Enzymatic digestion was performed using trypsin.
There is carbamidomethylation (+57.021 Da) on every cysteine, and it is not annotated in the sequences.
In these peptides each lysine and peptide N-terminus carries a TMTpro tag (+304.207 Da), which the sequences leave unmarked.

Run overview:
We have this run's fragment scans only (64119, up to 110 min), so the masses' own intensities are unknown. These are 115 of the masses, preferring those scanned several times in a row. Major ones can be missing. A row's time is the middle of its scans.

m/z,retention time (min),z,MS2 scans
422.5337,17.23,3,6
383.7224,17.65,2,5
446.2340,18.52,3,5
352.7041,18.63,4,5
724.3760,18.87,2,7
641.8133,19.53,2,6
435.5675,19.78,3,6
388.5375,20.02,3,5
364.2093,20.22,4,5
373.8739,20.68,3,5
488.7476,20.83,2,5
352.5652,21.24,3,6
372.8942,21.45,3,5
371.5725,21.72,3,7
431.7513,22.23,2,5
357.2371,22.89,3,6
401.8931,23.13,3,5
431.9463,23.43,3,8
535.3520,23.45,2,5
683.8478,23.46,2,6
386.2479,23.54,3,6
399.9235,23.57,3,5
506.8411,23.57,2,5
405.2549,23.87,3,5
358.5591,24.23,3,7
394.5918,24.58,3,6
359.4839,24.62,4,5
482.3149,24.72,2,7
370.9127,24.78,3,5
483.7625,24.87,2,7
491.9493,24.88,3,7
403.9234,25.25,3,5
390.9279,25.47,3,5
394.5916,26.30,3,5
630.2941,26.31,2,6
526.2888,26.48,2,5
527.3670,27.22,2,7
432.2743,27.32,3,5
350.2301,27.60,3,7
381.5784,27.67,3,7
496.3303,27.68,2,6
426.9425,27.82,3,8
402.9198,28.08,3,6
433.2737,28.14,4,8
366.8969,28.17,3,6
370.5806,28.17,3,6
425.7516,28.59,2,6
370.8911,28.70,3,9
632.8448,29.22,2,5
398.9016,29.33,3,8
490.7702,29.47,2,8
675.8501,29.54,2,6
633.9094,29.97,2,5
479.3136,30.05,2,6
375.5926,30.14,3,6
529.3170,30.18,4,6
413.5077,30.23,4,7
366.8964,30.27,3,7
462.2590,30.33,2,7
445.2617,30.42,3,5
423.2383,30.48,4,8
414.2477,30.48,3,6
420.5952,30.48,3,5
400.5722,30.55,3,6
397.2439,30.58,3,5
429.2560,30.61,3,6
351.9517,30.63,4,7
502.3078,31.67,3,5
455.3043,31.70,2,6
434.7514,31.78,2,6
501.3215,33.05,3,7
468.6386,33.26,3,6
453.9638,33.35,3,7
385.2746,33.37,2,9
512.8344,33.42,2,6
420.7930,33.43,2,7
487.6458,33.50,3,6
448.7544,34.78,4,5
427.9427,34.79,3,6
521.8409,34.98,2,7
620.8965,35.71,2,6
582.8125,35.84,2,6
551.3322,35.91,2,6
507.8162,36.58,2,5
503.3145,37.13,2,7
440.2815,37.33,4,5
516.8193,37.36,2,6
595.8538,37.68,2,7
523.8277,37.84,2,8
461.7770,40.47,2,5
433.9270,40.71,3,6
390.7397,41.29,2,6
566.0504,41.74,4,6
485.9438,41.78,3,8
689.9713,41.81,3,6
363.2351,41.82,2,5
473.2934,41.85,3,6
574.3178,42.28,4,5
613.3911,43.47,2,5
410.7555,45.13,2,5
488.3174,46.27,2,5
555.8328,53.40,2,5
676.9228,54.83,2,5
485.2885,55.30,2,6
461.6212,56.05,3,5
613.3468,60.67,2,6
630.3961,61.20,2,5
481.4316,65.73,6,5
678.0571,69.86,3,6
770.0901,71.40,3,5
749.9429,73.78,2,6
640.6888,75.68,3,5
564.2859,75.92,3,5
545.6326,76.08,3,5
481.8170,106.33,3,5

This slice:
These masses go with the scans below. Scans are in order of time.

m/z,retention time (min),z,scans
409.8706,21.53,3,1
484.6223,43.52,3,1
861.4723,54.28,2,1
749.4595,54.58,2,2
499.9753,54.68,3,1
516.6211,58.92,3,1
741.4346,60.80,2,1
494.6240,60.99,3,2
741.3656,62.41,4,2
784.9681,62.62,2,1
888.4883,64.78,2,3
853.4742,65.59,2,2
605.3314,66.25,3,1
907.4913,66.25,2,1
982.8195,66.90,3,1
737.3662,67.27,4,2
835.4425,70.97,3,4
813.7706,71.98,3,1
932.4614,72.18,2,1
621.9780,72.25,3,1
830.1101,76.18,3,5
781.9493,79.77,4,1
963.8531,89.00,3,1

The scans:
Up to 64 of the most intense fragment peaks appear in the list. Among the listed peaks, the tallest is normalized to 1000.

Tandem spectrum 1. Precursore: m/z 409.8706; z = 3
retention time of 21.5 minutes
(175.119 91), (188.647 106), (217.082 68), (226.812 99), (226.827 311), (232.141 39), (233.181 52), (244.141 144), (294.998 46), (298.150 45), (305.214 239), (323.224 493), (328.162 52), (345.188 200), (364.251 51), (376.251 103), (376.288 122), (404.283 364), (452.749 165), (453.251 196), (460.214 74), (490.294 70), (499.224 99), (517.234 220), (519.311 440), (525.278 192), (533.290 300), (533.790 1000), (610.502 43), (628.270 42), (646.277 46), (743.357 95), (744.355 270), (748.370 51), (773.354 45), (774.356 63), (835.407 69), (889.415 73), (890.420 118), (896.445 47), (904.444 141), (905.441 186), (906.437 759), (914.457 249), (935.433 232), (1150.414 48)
Proposed peptide: not identified

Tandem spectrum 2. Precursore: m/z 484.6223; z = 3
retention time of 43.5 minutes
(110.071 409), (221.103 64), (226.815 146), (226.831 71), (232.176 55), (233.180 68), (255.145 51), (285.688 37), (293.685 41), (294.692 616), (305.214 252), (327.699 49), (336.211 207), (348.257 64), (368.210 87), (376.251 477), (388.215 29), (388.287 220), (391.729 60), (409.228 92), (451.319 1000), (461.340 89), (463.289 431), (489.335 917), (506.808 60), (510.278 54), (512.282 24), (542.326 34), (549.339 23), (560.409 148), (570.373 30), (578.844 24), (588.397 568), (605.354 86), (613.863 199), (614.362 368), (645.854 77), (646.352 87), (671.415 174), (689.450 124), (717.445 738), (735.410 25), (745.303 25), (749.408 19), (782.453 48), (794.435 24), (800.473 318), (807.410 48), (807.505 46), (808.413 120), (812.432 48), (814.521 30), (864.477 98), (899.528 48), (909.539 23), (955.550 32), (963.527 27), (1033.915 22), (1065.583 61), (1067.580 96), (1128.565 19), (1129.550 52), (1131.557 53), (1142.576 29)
Proposed peptide: ALVEM(ox)HK (prob. 99%)
Peak identities:
- 110.071: immonium H
- 294.692: y2++
- 305.214: intact tag
- 336.211: y3-CH4SO++
- 348.257: a1+
- 368.210: y3++
- 376.251: b1+
- 451.319: y1+
- 461.340: a2+
- 463.289: precursor-CH4SO+++
- 489.335: b2+
- 560.409: a3+
- 671.415: y3-CH4SO+
- 689.450: a4+
- 717.445: b4+
- 735.410: y3+
- 864.477: b5+
- 899.528: y5-CH4SO+
- 963.527: y5+

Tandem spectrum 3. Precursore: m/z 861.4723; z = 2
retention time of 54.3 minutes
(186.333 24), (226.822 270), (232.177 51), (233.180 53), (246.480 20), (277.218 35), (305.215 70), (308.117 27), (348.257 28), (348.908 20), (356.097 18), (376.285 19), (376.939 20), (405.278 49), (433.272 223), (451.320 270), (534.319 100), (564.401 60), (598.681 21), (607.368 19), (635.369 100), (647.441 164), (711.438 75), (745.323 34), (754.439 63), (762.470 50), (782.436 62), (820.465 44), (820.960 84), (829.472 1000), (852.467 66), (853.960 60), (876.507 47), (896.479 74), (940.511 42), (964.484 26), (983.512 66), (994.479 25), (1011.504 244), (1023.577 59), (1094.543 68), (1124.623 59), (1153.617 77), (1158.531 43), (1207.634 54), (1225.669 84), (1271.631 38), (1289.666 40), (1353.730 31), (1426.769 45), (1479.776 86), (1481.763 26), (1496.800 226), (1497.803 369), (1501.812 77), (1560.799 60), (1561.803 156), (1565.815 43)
Proposed peptide: QTTFNDM(ox)IK (prob. 99%)
Peak identities:
- 305.215: intact tag
- 405.278: a1+
- 433.272: b1+
- 451.320: y1+
- 534.319: b2+
- 564.401: y2+
- 607.368: a3+
- 635.369: b3+
- 647.441: y3-CH4SO+
- 711.438: y3+
- 754.439: a4+
- 762.470: y4-CH4SO+
- 782.436: b4+
- 829.472: precursor-CH4SO++
- 852.467: precursor-H2O++
- 876.507: y5-CH4SO+
- 896.479: b5+
- 940.511: y5+
- 983.512: a6+
- 994.479: b6-NH3+
- 1011.504: b6+
- 1023.577: y6-CH4SO+
- 1094.543: b7-CH4SO+
- 1124.623: y7-CH4SO+
- 1158.531: b7+
- 1207.634: b8-CH4SO+
- 1225.669: y8-CH4SO+
- 1271.631: b8+
- 1289.666: y8+

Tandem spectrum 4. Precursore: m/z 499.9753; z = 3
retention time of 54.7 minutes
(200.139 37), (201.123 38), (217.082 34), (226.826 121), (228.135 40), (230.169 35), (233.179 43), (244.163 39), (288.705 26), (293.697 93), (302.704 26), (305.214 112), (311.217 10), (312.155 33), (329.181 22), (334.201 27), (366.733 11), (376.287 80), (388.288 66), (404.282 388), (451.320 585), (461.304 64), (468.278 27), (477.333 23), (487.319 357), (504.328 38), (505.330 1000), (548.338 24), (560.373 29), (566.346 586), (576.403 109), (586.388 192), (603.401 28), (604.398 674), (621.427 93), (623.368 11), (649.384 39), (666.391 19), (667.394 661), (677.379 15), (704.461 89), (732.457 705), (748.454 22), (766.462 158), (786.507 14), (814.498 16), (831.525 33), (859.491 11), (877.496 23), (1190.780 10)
Proposed peptide: VTVQVTDK (prob. 99%)
Peak identities:
- 200.139: internal VQ-CO
- 201.123: internal TV
- 217.082: internal TD
- 228.135: internal VQ
- 305.214: intact tag
- 329.181: internal TVQ
- 334.201: y3++
- 376.287: a1+
- 404.282: b1+
- 451.320: y1+
- 477.333: a2+
- 487.319: b2-H2O+
- 505.330: b2+
- 548.338: y2-H2O+
- 566.346: y2+
- 576.403: a3+
- 586.388: b3-H2O+
- 604.398: b3+
- 649.384: y3-H2O+
- 667.394: y3+
- 704.461: a4+
- 732.457: b4+
- 748.454: y4-H2O+
- 766.462: y4+
- 814.498: b5-NH3+
- 831.525: b5+
- 877.496: y5-NH3+

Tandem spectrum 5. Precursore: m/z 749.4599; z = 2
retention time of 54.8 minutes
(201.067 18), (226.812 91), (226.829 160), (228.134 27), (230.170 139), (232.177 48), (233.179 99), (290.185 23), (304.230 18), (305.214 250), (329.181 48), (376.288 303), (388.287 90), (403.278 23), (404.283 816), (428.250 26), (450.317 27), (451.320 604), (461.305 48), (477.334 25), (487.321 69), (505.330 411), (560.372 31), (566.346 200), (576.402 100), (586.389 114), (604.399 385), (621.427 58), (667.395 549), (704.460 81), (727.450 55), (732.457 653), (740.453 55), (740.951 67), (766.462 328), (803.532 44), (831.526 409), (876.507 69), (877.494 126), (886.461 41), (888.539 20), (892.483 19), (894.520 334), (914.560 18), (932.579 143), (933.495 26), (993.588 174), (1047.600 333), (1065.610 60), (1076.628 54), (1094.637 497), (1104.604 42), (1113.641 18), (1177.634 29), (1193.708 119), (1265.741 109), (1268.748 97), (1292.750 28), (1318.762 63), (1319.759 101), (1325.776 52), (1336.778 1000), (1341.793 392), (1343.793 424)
Same neutral mass as scan 4, in a different charge state and at about the same time. The peaks in common include that scan's b2+, b3+, b4+, b5+, y1+, y2+, y3+ and y4+.
Proposed peptide: VTVQVTDK (prob. 99%)
Peak identities:
- 228.134: internal VQ
- 305.214: intact tag
- 329.181: internal TVQ
- 376.288: a1+
- 404.283: b1+
- 428.250: internal TVQV
- 451.320: y1+
- 477.334: a2+
- 487.321: b2-H2O+
- 505.330: b2+
- 566.346: y2+
- 576.402: a3+
- 586.389: b3-H2O+
- 604.399: b3+
- 667.395: y3+
- 704.460: a4+
- 732.457: b4+
- 740.453: precursor-H2O++
- 740.951: precursor-NH3++
- 766.462: y4+
- 803.532: a5+
- 831.526: b5+
- 876.507: y5-H2O+
- 877.494: y5-NH3+
- 894.520: y5+
- 914.560: b6-H2O+
- 932.579: b6+
- 993.588: y6+
- 1047.600: b7+
- 1076.628: y7-H2O+
- 1094.637: y7+

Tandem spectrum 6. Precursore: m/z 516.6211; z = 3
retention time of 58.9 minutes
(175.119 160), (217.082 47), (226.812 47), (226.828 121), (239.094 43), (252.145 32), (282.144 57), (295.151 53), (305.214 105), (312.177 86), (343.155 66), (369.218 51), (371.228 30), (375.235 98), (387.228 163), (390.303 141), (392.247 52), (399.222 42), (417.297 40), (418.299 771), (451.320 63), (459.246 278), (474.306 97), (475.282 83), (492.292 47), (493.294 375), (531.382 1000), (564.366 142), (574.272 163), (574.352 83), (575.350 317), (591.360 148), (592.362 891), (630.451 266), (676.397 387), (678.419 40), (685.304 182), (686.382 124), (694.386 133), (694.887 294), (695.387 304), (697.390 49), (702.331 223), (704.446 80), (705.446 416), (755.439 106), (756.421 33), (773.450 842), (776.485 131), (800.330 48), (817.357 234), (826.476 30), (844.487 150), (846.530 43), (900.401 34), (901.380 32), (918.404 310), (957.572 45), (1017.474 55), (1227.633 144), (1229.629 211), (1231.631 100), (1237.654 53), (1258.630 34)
Proposed peptide: ILVTDQDFHR (prob. 99%)
Peak identities:
- 175.119: y1+
- 295.151: y2-NH3+
- 305.214: intact tag
- 312.177: y2+
- 343.155: y5-NH3++
- 390.303: a1+
- 418.299: b1+
- 459.246: y3+
- 531.382: b2+
- 574.272: y4+
- 630.451: b3+
- 685.304: y5-NH3+
- 702.331: y5+
- 800.330: y6-NH3+
- 817.357: y6+
- 846.530: b5+
- 900.401: y7-H2O+
- 901.380: y7-NH3+
- 918.404: y7+
- 1017.474: y8+
Looks chimeric with: STVLAPTTVVTR [z=3] - y3+ 375.235, y4+ 474.306, b2+ 493.294, y5+ 575.350, b3+ 592.362, y6+ 676.397, b4+ 705.446, y7+ 773.450, b5+ 776.485, y8+ 844.487, y9+ 957.572

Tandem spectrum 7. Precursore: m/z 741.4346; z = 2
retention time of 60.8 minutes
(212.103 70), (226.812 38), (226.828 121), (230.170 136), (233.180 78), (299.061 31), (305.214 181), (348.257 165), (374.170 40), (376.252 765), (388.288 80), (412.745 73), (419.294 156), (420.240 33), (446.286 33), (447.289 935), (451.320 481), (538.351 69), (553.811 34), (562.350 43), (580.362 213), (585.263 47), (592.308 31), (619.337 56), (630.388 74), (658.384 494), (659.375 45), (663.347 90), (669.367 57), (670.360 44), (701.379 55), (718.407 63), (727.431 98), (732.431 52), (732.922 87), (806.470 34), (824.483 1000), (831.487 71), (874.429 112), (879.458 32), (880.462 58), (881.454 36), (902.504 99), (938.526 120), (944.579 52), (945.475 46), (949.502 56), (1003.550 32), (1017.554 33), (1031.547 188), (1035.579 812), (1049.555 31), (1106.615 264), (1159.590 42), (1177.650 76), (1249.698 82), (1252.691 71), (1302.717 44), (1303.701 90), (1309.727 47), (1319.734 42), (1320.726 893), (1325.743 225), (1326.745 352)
Proposed peptide: AAPNPFEK (prob. 99%)
Peak identities:
- 212.103: internal PN
- 305.214: intact tag
- 348.257: a1+
- 374.170: internal PFE
- 376.252: b1+
- 412.745: y4++
- 419.294: a2+
- 447.289: b2+
- 451.320: y1+
- 553.811: y7++
- 562.350: y2-H2O+
- 580.362: y2+
- 585.263: internal PNPFE
- 630.388: a4+
- 658.384: b4+
- 727.431: y3+
- 732.431: precursor-H2O++
- 732.922: precursor-NH3++
- 806.470: y4-H2O+
- 824.483: y4+
- 902.504: b6+
- 938.526: y5+
- 1003.550: a7+
- 1031.547: b7+
- 1035.579: y6+
- 1106.615: y7+

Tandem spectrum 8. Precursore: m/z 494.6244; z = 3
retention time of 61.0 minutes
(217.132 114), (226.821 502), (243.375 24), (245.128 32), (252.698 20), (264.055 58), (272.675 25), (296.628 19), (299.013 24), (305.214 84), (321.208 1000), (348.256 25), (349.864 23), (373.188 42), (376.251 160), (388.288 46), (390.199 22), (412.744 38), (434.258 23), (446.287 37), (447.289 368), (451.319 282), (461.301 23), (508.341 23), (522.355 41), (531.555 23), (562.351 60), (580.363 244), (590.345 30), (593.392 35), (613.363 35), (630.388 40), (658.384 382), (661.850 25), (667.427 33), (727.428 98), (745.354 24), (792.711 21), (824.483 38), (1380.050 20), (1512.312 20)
Same neutral mass as scan 7, in a different charge state and at about the same time. Recurring here: scan 7's b1+, b2+, b4+, y1+, y2+, y3+, y4+ and y4++.
Proposed peptide: AAPNPFEK (prob. 99%)
Peak identities:
- 217.132: internal PF-CO
- 245.128: internal PF
- 305.214: intact tag
- 348.256: a1+
- 376.251: b1+
- 412.744: y4++
- 447.289: b2+
- 451.319: y1+
- 562.351: y2-H2O+
- 580.363: y2+
- 630.388: a4+
- 658.384: b4+
- 727.428: y3+
- 824.483: y4+

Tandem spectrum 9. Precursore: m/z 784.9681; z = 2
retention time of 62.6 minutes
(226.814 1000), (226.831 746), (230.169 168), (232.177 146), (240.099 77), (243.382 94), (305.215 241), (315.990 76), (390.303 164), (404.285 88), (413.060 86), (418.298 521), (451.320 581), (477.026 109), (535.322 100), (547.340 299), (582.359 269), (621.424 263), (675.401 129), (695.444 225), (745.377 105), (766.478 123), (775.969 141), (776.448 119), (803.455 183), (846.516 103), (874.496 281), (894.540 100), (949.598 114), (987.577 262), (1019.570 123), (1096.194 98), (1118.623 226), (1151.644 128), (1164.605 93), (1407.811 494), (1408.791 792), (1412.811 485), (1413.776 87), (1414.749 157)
Proposed peptide: LEQQALMK (prob. 99%)
Peak identities:
- 305.215: intact tag
- 390.303: a1+
- 418.298: b1+
- 451.320: y1+
- 547.340: b2+
- 582.359: y2+
- 675.401: b3+
- 695.444: y3+
- 766.478: y4+
- 775.969: precursor-H2O++
- 803.455: b4+
- 874.496: b5+
- 894.540: y5+
- 987.577: b6+
- 1118.623: b7+
- 1151.644: y7+

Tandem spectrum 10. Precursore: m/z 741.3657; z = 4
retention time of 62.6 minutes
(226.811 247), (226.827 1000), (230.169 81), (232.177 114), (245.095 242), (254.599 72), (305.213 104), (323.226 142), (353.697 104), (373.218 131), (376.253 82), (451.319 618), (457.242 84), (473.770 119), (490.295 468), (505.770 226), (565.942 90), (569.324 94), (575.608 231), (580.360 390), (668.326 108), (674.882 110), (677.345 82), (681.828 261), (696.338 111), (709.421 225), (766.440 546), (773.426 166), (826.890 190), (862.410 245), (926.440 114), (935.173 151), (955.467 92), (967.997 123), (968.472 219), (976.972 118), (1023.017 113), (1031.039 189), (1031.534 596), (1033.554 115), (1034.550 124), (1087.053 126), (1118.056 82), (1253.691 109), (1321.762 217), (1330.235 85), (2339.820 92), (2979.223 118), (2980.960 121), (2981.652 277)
Proposed peptide: YTHFDAGTHGFNAQTPM(ox)WEK (prob. 99%)
Peak identities:
- 305.213: intact tag
- 353.697: b3++
- 451.319: y1+
- 457.242: y4++
- 473.770: y5-CH4SO++
- 505.770: y5++
- 569.324: b2+
- 580.360: y2+
- 696.338: b10++
- 766.440: y3+
- 826.890: b12++
- 862.410: b13++
- 926.440: b14++
- 968.472: b5+
- 976.972: b15++

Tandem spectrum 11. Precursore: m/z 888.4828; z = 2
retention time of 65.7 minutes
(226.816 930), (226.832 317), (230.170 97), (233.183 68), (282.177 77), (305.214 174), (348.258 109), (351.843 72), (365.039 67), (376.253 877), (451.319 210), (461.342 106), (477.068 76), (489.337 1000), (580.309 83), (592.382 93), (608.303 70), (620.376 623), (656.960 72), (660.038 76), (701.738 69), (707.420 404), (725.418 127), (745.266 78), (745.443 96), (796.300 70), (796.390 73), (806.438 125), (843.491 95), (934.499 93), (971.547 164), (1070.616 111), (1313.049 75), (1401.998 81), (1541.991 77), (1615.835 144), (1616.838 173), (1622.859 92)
Proposed peptide: no confident match

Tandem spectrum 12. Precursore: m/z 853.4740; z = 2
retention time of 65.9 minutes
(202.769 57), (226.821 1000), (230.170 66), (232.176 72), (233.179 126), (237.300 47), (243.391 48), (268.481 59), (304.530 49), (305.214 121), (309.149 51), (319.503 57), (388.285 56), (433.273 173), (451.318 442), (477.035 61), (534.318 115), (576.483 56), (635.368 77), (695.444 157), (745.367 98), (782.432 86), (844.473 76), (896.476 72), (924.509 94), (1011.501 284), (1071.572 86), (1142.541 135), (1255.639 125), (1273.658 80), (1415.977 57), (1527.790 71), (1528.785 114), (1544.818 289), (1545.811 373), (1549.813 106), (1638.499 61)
Relative to scan 3, the neutral mass is about 16.00 Da lighter. Recurring here: that scan's b1+, b2+, b3+, b4+, b5+, b6+ and y1+. Moved by the same mass: that scan's b7+ to 1142.541, y3+ to 695.444, y5+ to 924.509.
Proposed peptide: QTTFNDMIK (prob. 99%)
Peak identities:
- 305.214: intact tag
- 433.273: b1+
- 451.318: y1+
- 534.318: b2+
- 635.368: b3+
- 695.444: y3+
- 782.432: b4+
- 844.473: precursor-H2O++
- 896.476: b5+
- 924.509: y5+
- 1011.501: b6+
- 1071.572: y6+
- 1142.541: b7+

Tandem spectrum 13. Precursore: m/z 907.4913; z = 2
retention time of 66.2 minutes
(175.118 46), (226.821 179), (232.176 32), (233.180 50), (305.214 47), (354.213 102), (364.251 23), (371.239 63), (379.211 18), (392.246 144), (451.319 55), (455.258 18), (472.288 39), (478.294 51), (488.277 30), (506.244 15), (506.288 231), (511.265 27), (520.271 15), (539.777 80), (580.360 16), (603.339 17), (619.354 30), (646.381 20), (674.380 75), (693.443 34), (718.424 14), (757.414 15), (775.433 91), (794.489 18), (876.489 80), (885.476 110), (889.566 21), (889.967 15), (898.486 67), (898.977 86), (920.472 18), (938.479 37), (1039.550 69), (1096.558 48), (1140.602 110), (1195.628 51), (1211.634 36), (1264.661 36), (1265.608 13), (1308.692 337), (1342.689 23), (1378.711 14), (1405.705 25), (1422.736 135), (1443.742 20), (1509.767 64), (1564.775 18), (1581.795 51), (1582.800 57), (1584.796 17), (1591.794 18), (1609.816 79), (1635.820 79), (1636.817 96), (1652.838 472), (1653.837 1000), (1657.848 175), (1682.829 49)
Proposed peptide: SNPATYTGVFTPVR (prob. 99%)
Peak identities:
- 175.118: y1+
- 305.214: intact tag
- 354.213: y3-NH3+
- 364.251: a1+
- 371.239: y3+
- 392.246: b1+
- 455.258: y4-NH3+
- 472.288: y4+
- 478.294: a2+
- 488.277: b2-H2O+
- 506.288: b2+
- 603.339: b3+
- 619.354: y5+
- 646.381: a4+
- 674.380: b4+
- 718.424: y6+
- 757.414: b5-H2O+
- 775.433: b5+
- 876.489: y8+
- 898.486: precursor-H2O++
- 898.977: precursor-NH3++
- 920.472: b6-H2O+
- 938.479: b6+
- 1096.558: b8+
- 1140.602: y10+
- 1195.628: b9+
- 1211.634: y11+
- 1308.692: y12+
- 1342.689: b10+
- 1405.705: y13-NH3+
- 1422.736: y13+
- 1443.742: b11+

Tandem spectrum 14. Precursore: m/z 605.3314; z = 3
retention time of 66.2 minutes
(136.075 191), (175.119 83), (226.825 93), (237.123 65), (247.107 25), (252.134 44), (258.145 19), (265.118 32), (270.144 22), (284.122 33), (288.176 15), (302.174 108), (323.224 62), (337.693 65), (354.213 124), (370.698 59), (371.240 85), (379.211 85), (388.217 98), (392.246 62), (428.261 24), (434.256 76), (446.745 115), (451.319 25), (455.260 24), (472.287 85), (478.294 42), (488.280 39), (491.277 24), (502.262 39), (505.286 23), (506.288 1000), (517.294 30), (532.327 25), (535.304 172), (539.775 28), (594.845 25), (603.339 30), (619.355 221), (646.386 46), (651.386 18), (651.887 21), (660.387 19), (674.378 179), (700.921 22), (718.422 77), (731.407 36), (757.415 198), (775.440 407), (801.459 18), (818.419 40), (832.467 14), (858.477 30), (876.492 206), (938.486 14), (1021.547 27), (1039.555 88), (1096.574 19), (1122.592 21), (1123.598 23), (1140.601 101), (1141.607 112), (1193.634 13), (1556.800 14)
The same neutral mass as scan 13, at another charge and at about the same time. Shared peaks include that scan's b6+, y1+, y3+, y4+, y5+, y6+, y8+ and y10+.
Proposed peptide: SNPATYTGVFTPVR (prob. 99%)
Peak identities:
- 136.075: immonium Y
- 175.119: y1+
- 237.123: internal TY-CO
- 247.107: internal TY-H2O
- 252.134: internal PAT-H2O
- 258.145: internal TGV
- 265.118: internal TY
- 270.144: internal PAT
- 354.213: y3-NH3+
- 371.240: y3+
- 392.246: b1+
- 455.260: y4-NH3+
- 472.287: y4+
- 478.294: a2+
- 488.280: b2-H2O+
- 506.288: b2+
- 603.339: b3+
- 619.355: y5+
- 646.386: a4+
- 674.378: b4+
- 718.422: y6+
- 757.415: b5-H2O+
- 858.477: y8-H2O+
- 876.492: y8+
- 938.486: b6+
- 1122.592: y10-H2O+
- 1123.598: y10-H2O+ iso1
- 1140.601: y10+
- 1141.607: y10+ iso1
- 1193.634: y11-H2O+

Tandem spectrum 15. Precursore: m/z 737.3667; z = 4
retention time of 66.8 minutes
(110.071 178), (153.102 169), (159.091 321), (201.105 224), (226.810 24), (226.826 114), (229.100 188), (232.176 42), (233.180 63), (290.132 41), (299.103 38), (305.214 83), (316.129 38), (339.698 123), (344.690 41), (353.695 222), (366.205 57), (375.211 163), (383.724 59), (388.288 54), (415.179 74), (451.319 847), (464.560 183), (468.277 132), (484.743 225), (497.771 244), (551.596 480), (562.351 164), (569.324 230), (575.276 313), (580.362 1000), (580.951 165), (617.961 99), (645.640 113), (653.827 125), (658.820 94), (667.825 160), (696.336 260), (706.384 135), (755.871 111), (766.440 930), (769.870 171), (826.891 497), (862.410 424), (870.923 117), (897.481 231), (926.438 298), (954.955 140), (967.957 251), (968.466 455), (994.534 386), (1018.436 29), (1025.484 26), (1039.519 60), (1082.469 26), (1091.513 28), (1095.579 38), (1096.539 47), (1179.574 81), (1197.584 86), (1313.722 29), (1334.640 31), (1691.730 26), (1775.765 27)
Relative to scan 10, this peptide measures about 16.00 Da lighter. Shared peaks include that scan's b3++, b10++, b12++, b13++, b14++, y1+, y2+ and y3+. Shifted by that mass, divided by the ion's charge: that scan's y5++ to 497.771.
Proposed peptide: YTHFDAGTHGFNAQTPMWEK (prob. 99%)
Peak identities:
- 110.071: immonium H
- 159.091: immonium W
- 201.105: internal PM-CO
- 229.100: internal PM
- 305.214: intact tag
- 316.129: internal WE
- 344.690: b3-H2O++
- 353.695: b3++
- 375.211: y3-NH3++
- 383.724: y3++
- 415.179: internal PMW
- 451.319: y1+
- 464.560: b10+++
- 468.277: b1+
- 484.743: b5++
- 497.771: y5++
- 551.596: b12+++
- 562.351: y2-H2O+
- 569.324: b2+
- 575.276: b13+++
- 580.362: y2+
- 617.961: b14+++
- 658.820: b9-H2O++
- 667.825: b9++
- 696.336: b10++
- 706.384: b3+
- 766.440: y3+
- 769.870: b11++
- 826.891: b12++
- 862.410: b13++
- 897.481: y4+
- 926.438: b14++
- 967.957: b15-H2O++
- 968.466: b15-H2O++ iso1
- 994.534: y5+
- 1025.484: b16++
- 1039.519: b6+
- 1095.579: y6+
- 1096.539: b7+
- 1179.574: b8-H2O+
- 1197.584: b8+
- 1334.640: b9+

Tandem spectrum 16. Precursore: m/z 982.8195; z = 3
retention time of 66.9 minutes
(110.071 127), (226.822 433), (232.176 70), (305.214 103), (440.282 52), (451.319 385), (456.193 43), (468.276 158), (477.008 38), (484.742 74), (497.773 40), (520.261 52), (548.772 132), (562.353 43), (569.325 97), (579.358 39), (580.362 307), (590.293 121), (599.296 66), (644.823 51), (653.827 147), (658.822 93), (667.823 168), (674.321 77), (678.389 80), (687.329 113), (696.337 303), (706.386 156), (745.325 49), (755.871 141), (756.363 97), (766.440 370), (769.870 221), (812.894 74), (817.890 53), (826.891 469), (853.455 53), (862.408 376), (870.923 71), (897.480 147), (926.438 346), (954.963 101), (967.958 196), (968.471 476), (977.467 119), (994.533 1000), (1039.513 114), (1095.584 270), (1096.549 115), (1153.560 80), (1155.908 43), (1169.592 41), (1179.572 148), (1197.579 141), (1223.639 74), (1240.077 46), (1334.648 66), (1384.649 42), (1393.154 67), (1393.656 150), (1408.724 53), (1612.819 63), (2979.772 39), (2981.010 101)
The same neutral mass as scan 15, at another charge and at about the same time. The peaks in common include that scan's b14++, y1+, y2+, y3+, y4+, y5+, y5++ and y6+.
Proposed peptide: YTHFDAGTHGFNAQTPMWEK (prob. 99%)
Peak identities:
- 110.071: immonium H
- 305.214: intact tag
- 440.282: a1+
- 451.319: y1+
- 468.276: b1+
- 484.742: b5++
- 497.773: y5++
- 520.261: b6++
- 548.772: b7++
- 562.353: y2-H2O+
- 569.325: b2+
- 580.362: y2+
- 590.293: b8-H2O++
- 599.296: b8++
- 658.822: b9-H2O++
- 667.823: b9++
- 678.389: a3+
- 687.329: b10-H2O++
- 696.337: b10++
- 706.386: b3+
- 766.440: y3+
- 769.870: b11++
- 817.890: b12-H2O++
- 826.891: b12++
- 853.455: b4+
- 862.408: b13++
- 897.480: y4+
- 926.438: b14++
- 967.958: b15-H2O++
- 968.471: b5+
- 994.533: y5+
- 1039.513: b6+
- 1095.584: y6+
- 1169.592: a8+
- 1179.572: b8-H2O+
- 1197.579: b8+
- 1223.639: y7+
- 1334.648: b9+
- 1408.724: y9+
- 1612.819: y11+

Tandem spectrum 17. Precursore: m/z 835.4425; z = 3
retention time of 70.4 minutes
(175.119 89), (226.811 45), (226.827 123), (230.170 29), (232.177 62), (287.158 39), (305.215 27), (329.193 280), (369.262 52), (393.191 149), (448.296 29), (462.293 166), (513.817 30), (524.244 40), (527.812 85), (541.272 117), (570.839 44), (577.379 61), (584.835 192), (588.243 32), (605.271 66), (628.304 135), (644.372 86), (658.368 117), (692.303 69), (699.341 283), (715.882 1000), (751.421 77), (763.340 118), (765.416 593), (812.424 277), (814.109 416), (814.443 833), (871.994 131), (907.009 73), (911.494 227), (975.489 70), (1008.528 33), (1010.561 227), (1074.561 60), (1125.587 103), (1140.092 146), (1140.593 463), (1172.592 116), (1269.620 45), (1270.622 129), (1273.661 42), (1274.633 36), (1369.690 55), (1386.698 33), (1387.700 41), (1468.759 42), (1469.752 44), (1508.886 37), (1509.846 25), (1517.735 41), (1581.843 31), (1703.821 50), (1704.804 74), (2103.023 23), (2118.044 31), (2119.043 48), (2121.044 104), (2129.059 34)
Proposed peptide: KGEMNFDVVIASPDAM(ox)R (prob. 99%)
Peak identities:
- 175.119: y1+
- 305.215: intact tag
- 329.193: y3-CH4SO+
- 369.262: b1++
- 393.191: y3+
- 462.293: b3++
- 527.812: b4++
- 541.272: y5-CH4SO+
- 584.835: b5++
- 588.243: y5-NH3+
- 605.271: y5+
- 628.304: y6-CH4SO+
- 658.368: b6++
- 692.303: y6+
- 699.341: y7-CH4SO+
- 715.882: b7++
- 763.340: y7+
- 765.416: b8++
- 812.424: y8-CH4SO+
- 814.109: precursor-CH4SO+++
- 814.443: precursor-CH4SO+++ iso1
- 907.009: b11++
- 911.494: y9-CH4SO+
- 975.489: y9+
- 1010.561: y10-CH4SO+
- 1074.561: y10+
- 1125.587: y11-CH4SO+
- 1386.698: y13-CH4SO+
- 1387.700: y13-CH4SO+ iso1
- 1517.735: y14-CH4SO+

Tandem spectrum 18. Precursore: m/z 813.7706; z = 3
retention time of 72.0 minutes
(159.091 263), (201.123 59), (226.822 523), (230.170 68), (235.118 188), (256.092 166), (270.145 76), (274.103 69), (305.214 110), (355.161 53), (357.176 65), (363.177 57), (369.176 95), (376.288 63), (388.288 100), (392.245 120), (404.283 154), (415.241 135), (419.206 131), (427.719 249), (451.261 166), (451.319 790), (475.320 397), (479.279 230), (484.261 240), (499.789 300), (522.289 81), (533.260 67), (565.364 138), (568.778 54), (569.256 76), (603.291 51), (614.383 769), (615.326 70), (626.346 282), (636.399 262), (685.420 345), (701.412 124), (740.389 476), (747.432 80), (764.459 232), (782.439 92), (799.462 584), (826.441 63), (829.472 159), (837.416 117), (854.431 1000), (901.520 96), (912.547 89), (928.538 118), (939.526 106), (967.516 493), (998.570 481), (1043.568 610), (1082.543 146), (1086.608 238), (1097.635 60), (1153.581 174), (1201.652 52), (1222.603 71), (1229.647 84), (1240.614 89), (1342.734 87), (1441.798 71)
Proposed peptide: SSFNNIN(deam)ASISSINAYK (prob. 99%)
Peak identities:
- 201.123: internal SI
- 256.092: internal N(deam)AS-H2O
- 274.103: internal N(deam)AS
- 305.214: intact tag
- 392.245: b1+
- 451.319: y1+
- 479.279: b2+
- 614.383: y2+
- 626.346: b3+
- 685.420: y3+
- 740.389: b4+
- 782.439: y4-NH3+
- 799.462: y4+
- 826.441: a5+
- 854.431: b5+
- 912.547: y5+
- 939.526: a6+
- 967.516: b6+
- 1082.543: b7+
- 1086.608: y7+
- 1153.581: b8+
- 1222.603: b9-H2O+
- 1240.614: b9+

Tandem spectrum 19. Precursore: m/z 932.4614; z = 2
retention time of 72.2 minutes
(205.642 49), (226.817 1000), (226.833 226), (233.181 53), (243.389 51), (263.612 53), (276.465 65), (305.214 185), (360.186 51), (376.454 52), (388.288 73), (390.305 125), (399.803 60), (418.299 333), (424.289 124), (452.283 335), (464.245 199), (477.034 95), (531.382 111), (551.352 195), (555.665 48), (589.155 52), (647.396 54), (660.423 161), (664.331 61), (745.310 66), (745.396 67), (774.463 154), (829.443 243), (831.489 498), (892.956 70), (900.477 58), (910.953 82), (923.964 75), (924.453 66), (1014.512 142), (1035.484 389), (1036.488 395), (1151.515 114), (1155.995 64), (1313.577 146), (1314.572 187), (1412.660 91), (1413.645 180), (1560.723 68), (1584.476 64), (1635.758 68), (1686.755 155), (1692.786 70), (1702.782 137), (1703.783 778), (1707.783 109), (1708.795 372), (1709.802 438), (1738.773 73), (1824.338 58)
Proposed peptide: FVYDANWAESTTR (prob. 99%)
Peak identities:
- 305.214: intact tag
- 360.186: y3-NH3+
- 424.289: a1+
- 452.283: b1+
- 464.245: y4+
- 551.352: b2+
- 664.331: y6+
- 829.443: b4+
- 900.477: b5+
- 923.964: precursor-NH3++
- 1014.512: b6+
- 1035.484: y9+
- 1036.488: y9+ iso1
- 1313.577: y11+
- 1314.572: y11+ iso1
- 1412.660: y12+

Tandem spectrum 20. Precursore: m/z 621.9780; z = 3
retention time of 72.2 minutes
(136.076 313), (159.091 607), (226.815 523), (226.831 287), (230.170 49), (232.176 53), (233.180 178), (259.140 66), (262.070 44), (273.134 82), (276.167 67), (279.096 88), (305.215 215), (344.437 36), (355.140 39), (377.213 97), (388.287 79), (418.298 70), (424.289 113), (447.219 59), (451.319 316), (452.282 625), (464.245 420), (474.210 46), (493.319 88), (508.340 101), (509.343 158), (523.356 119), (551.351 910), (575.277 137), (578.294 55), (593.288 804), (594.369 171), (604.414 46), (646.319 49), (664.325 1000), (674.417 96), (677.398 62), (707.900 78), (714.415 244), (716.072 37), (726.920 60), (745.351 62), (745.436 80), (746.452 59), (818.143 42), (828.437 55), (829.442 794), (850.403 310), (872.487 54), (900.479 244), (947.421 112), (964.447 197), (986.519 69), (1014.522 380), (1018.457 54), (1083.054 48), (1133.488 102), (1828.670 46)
Same neutral mass as scan 19, at another charge and at about the same time. Shared peaks include scan 19's b1+, b2+, b4+, b5+, b6+, y4+ and y6+.
Proposed peptide: FVYDANWAESTTR (prob. 99%)
Peak identities:
- 136.076: immonium Y
- 159.091: immonium W
- 259.140: y2-NH3+
- 276.167: y2+
- 279.096: internal YD
- 305.215: intact tag
- 377.213: y3+
- 424.289: a1+
- 447.219: y4-NH3+
- 452.282: b1+
- 464.245: y4+
- 474.210: y8-NH3++
- 523.356: a2+
- 551.351: b2+
- 575.277: y5-H2O+
- 593.288: y5+
- 646.319: y6-H2O+
- 664.325: y6+
- 714.415: b3+
- 829.442: b4+
- 850.403: y7+
- 872.487: a5+
- 900.479: b5+
- 947.421: y8-NH3+
- 964.447: y8+
- 986.519: a6+
- 1014.522: b6+
- 1018.457: y9-NH3+
- 1133.488: y10-NH3+

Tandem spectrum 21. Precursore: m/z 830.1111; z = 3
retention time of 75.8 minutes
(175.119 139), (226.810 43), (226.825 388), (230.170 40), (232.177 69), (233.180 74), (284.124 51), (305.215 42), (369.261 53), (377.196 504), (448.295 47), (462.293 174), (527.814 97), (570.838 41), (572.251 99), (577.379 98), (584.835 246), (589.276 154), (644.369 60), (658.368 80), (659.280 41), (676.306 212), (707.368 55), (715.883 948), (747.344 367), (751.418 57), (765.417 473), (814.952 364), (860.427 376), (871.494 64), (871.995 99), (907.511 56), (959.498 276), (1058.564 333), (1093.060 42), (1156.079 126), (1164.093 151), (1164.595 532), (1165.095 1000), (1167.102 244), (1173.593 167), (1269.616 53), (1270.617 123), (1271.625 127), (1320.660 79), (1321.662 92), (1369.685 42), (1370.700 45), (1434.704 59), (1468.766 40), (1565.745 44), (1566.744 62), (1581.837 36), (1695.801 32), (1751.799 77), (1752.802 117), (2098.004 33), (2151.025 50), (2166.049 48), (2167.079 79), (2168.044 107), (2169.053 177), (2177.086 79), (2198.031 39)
Against scan 17, this peptide measures about 15.99 Da lighter. The peaks in common include that scan's b1++, b3++, b4++, b5++, b6++, b7++, b8++ and y1+. Moved by the same mass: scan 17's y3+ to 377.196, y5+ to 589.276, y6+ to 676.306, y7+ to 747.344, y9+ to 959.498.
Proposed peptide: KGEMNFDVVIASPDAMR (prob. 99%)
Peak identities:
- 175.119: y1+
- 284.124: internal PDA
- 305.215: intact tag
- 369.261: b1++
- 377.196: y3+
- 462.293: b3++
- 527.814: b4++
- 572.251: y5-NH3+
- 584.835: b5++
- 589.276: y5+
- 658.368: b6++
- 659.280: y6-NH3+
- 676.306: y6+
- 707.368: b7-NH3++
- 715.883: b7++
- 747.344: y7+
- 765.417: b8++
- 814.952: b9++
- 860.427: y8+
- 871.494: b10++
- 871.995: b10++ iso1
- 959.498: y9+
- 1058.564: y10+
- 1173.593: y11+
- 1320.660: y12+
- 1321.662: y12+ iso1
- 1434.704: y13+
- 1565.745: y14+
- 1566.744: y14+ iso1
- 1751.799: y16+
- 1752.802: y16+ iso1

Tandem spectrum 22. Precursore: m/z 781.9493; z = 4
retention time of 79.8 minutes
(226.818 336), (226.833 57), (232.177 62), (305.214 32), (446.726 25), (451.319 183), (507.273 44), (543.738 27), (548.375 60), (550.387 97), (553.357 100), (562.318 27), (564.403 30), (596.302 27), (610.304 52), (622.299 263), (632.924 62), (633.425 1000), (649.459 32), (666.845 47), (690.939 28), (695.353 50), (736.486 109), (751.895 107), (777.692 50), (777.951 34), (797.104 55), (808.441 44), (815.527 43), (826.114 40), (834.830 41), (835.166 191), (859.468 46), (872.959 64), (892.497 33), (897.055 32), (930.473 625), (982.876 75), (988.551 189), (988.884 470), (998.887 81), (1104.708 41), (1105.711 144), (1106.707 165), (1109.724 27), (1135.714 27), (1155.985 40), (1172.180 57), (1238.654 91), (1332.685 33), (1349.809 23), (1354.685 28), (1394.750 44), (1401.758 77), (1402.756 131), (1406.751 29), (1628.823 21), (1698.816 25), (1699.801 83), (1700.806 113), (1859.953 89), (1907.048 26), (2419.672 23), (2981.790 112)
Proposed peptide: SDDNRNNVIGLLEDPKSVVK (prob. 99%)
Peak identities:
- 305.214: intact tag
- 446.726: b5++
- 451.319: y1+
- 507.273: b2+
- 550.387: y2+
- 610.304: b8++
- 622.299: b3+
- 633.425: y6++
- 649.459: y3+
- 666.845: b9++
- 690.939: y7++
- 695.353: b10++
- 736.486: y4+
- 751.895: b11++
- 777.692: precursor-NH3++++
- 797.104: b16+++
- 808.441: b12++
- 815.527: internal PKSVV
- 826.114: b17+++
- 835.166: y17+++
- 872.959: b13++
- 897.055: y11++
- 930.473: b14++
- 1332.685: b9+
- 1859.953: b14+

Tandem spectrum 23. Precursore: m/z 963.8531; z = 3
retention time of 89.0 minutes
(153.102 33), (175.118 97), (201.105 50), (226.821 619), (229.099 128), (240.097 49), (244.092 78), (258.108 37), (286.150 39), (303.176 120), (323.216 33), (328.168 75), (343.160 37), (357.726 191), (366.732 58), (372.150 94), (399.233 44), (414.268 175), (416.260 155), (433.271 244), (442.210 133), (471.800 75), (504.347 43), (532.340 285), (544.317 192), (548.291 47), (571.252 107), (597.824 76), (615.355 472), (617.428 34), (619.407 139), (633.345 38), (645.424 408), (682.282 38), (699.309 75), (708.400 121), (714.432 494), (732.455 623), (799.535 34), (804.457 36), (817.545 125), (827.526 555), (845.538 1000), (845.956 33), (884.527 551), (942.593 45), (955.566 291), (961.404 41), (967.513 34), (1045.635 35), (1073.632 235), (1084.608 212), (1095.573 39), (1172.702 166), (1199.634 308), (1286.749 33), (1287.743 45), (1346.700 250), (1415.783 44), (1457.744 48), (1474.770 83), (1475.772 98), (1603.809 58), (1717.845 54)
Proposed peptide: QVISLPMVNEQFDEAGLVAQLQR (prob. 99%)
Peak identities:
- 175.118: y1+
- 201.105: internal PM-CO
- 229.099: internal PM
- 240.097: internal EQ-H2O
- 244.092: internal NE
- 258.108: internal EQ
- 286.150: y2-NH3+
- 303.176: y2+
- 328.168: internal PMV
- 343.160: internal VNE
- 372.150: internal NEQ
- 399.233: y3-NH3+
- 416.260: y3+
- 433.271: b1+
- 442.210: internal PMVN
- 504.347: a2+
- 532.340: b2+
- 544.317: y4+
- 571.252: internal PMVNE
- 615.355: y5+
- 617.428: a3+
- 645.424: b3+
- 699.309: internal PMVNEQ
- 732.455: b4+
- 817.545: a5+
- 845.538: b5+
- 884.527: y8+
- 942.593: b6+
- 955.566: y9+
- 1045.635: a7+
- 1073.632: b7+
- 1084.608: y10+
- 1172.702: b8+
- 1199.634: y11+
- 1286.749: b9+
- 1287.743: b9+ iso1
- 1346.700: y12+
- 1415.783: b10+
- 1457.744: y13-NH3+
- 1474.770: y13+
- 1475.772: y13+ iso1
- 1603.809: y14+
- 1717.845: y15+

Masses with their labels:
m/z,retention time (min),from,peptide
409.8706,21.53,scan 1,not assigned
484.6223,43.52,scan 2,ALVEM(ox)HK
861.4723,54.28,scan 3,QTTFNDM(ox)IK
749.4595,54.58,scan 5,VTVQVTDK
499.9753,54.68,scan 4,VTVQVTDK
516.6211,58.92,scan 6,ILVTDQDFHR
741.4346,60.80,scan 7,AAPNPFEK
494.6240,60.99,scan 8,AAPNPFEK
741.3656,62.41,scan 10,YTHFDAGTHGFNAQTPM(ox)WEK
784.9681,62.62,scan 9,LEQQALMK
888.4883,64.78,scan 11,not assigned
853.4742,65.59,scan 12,QTTFNDMIK
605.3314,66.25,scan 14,SNPATYTGVFTPVR
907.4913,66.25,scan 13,SNPATYTGVFTPVR
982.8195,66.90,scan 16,YTHFDAGTHGFNAQTPMWEK
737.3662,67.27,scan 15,YTHFDAGTHGFNAQTPMWEK
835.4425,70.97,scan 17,KGEMNFDVVIASPDAM(ox)R
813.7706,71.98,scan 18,SSFNNIN(deam)ASISSINAYK
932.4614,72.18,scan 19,FVYDANWAESTTR
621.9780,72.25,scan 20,FVYDANWAESTTR
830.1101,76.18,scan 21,KGEMNFDVVIASPDAMR
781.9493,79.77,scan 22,SDDNRNNVIGLLEDPKSVVK
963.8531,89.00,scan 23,QVISLPMVNEQFDEAGLVAQLQR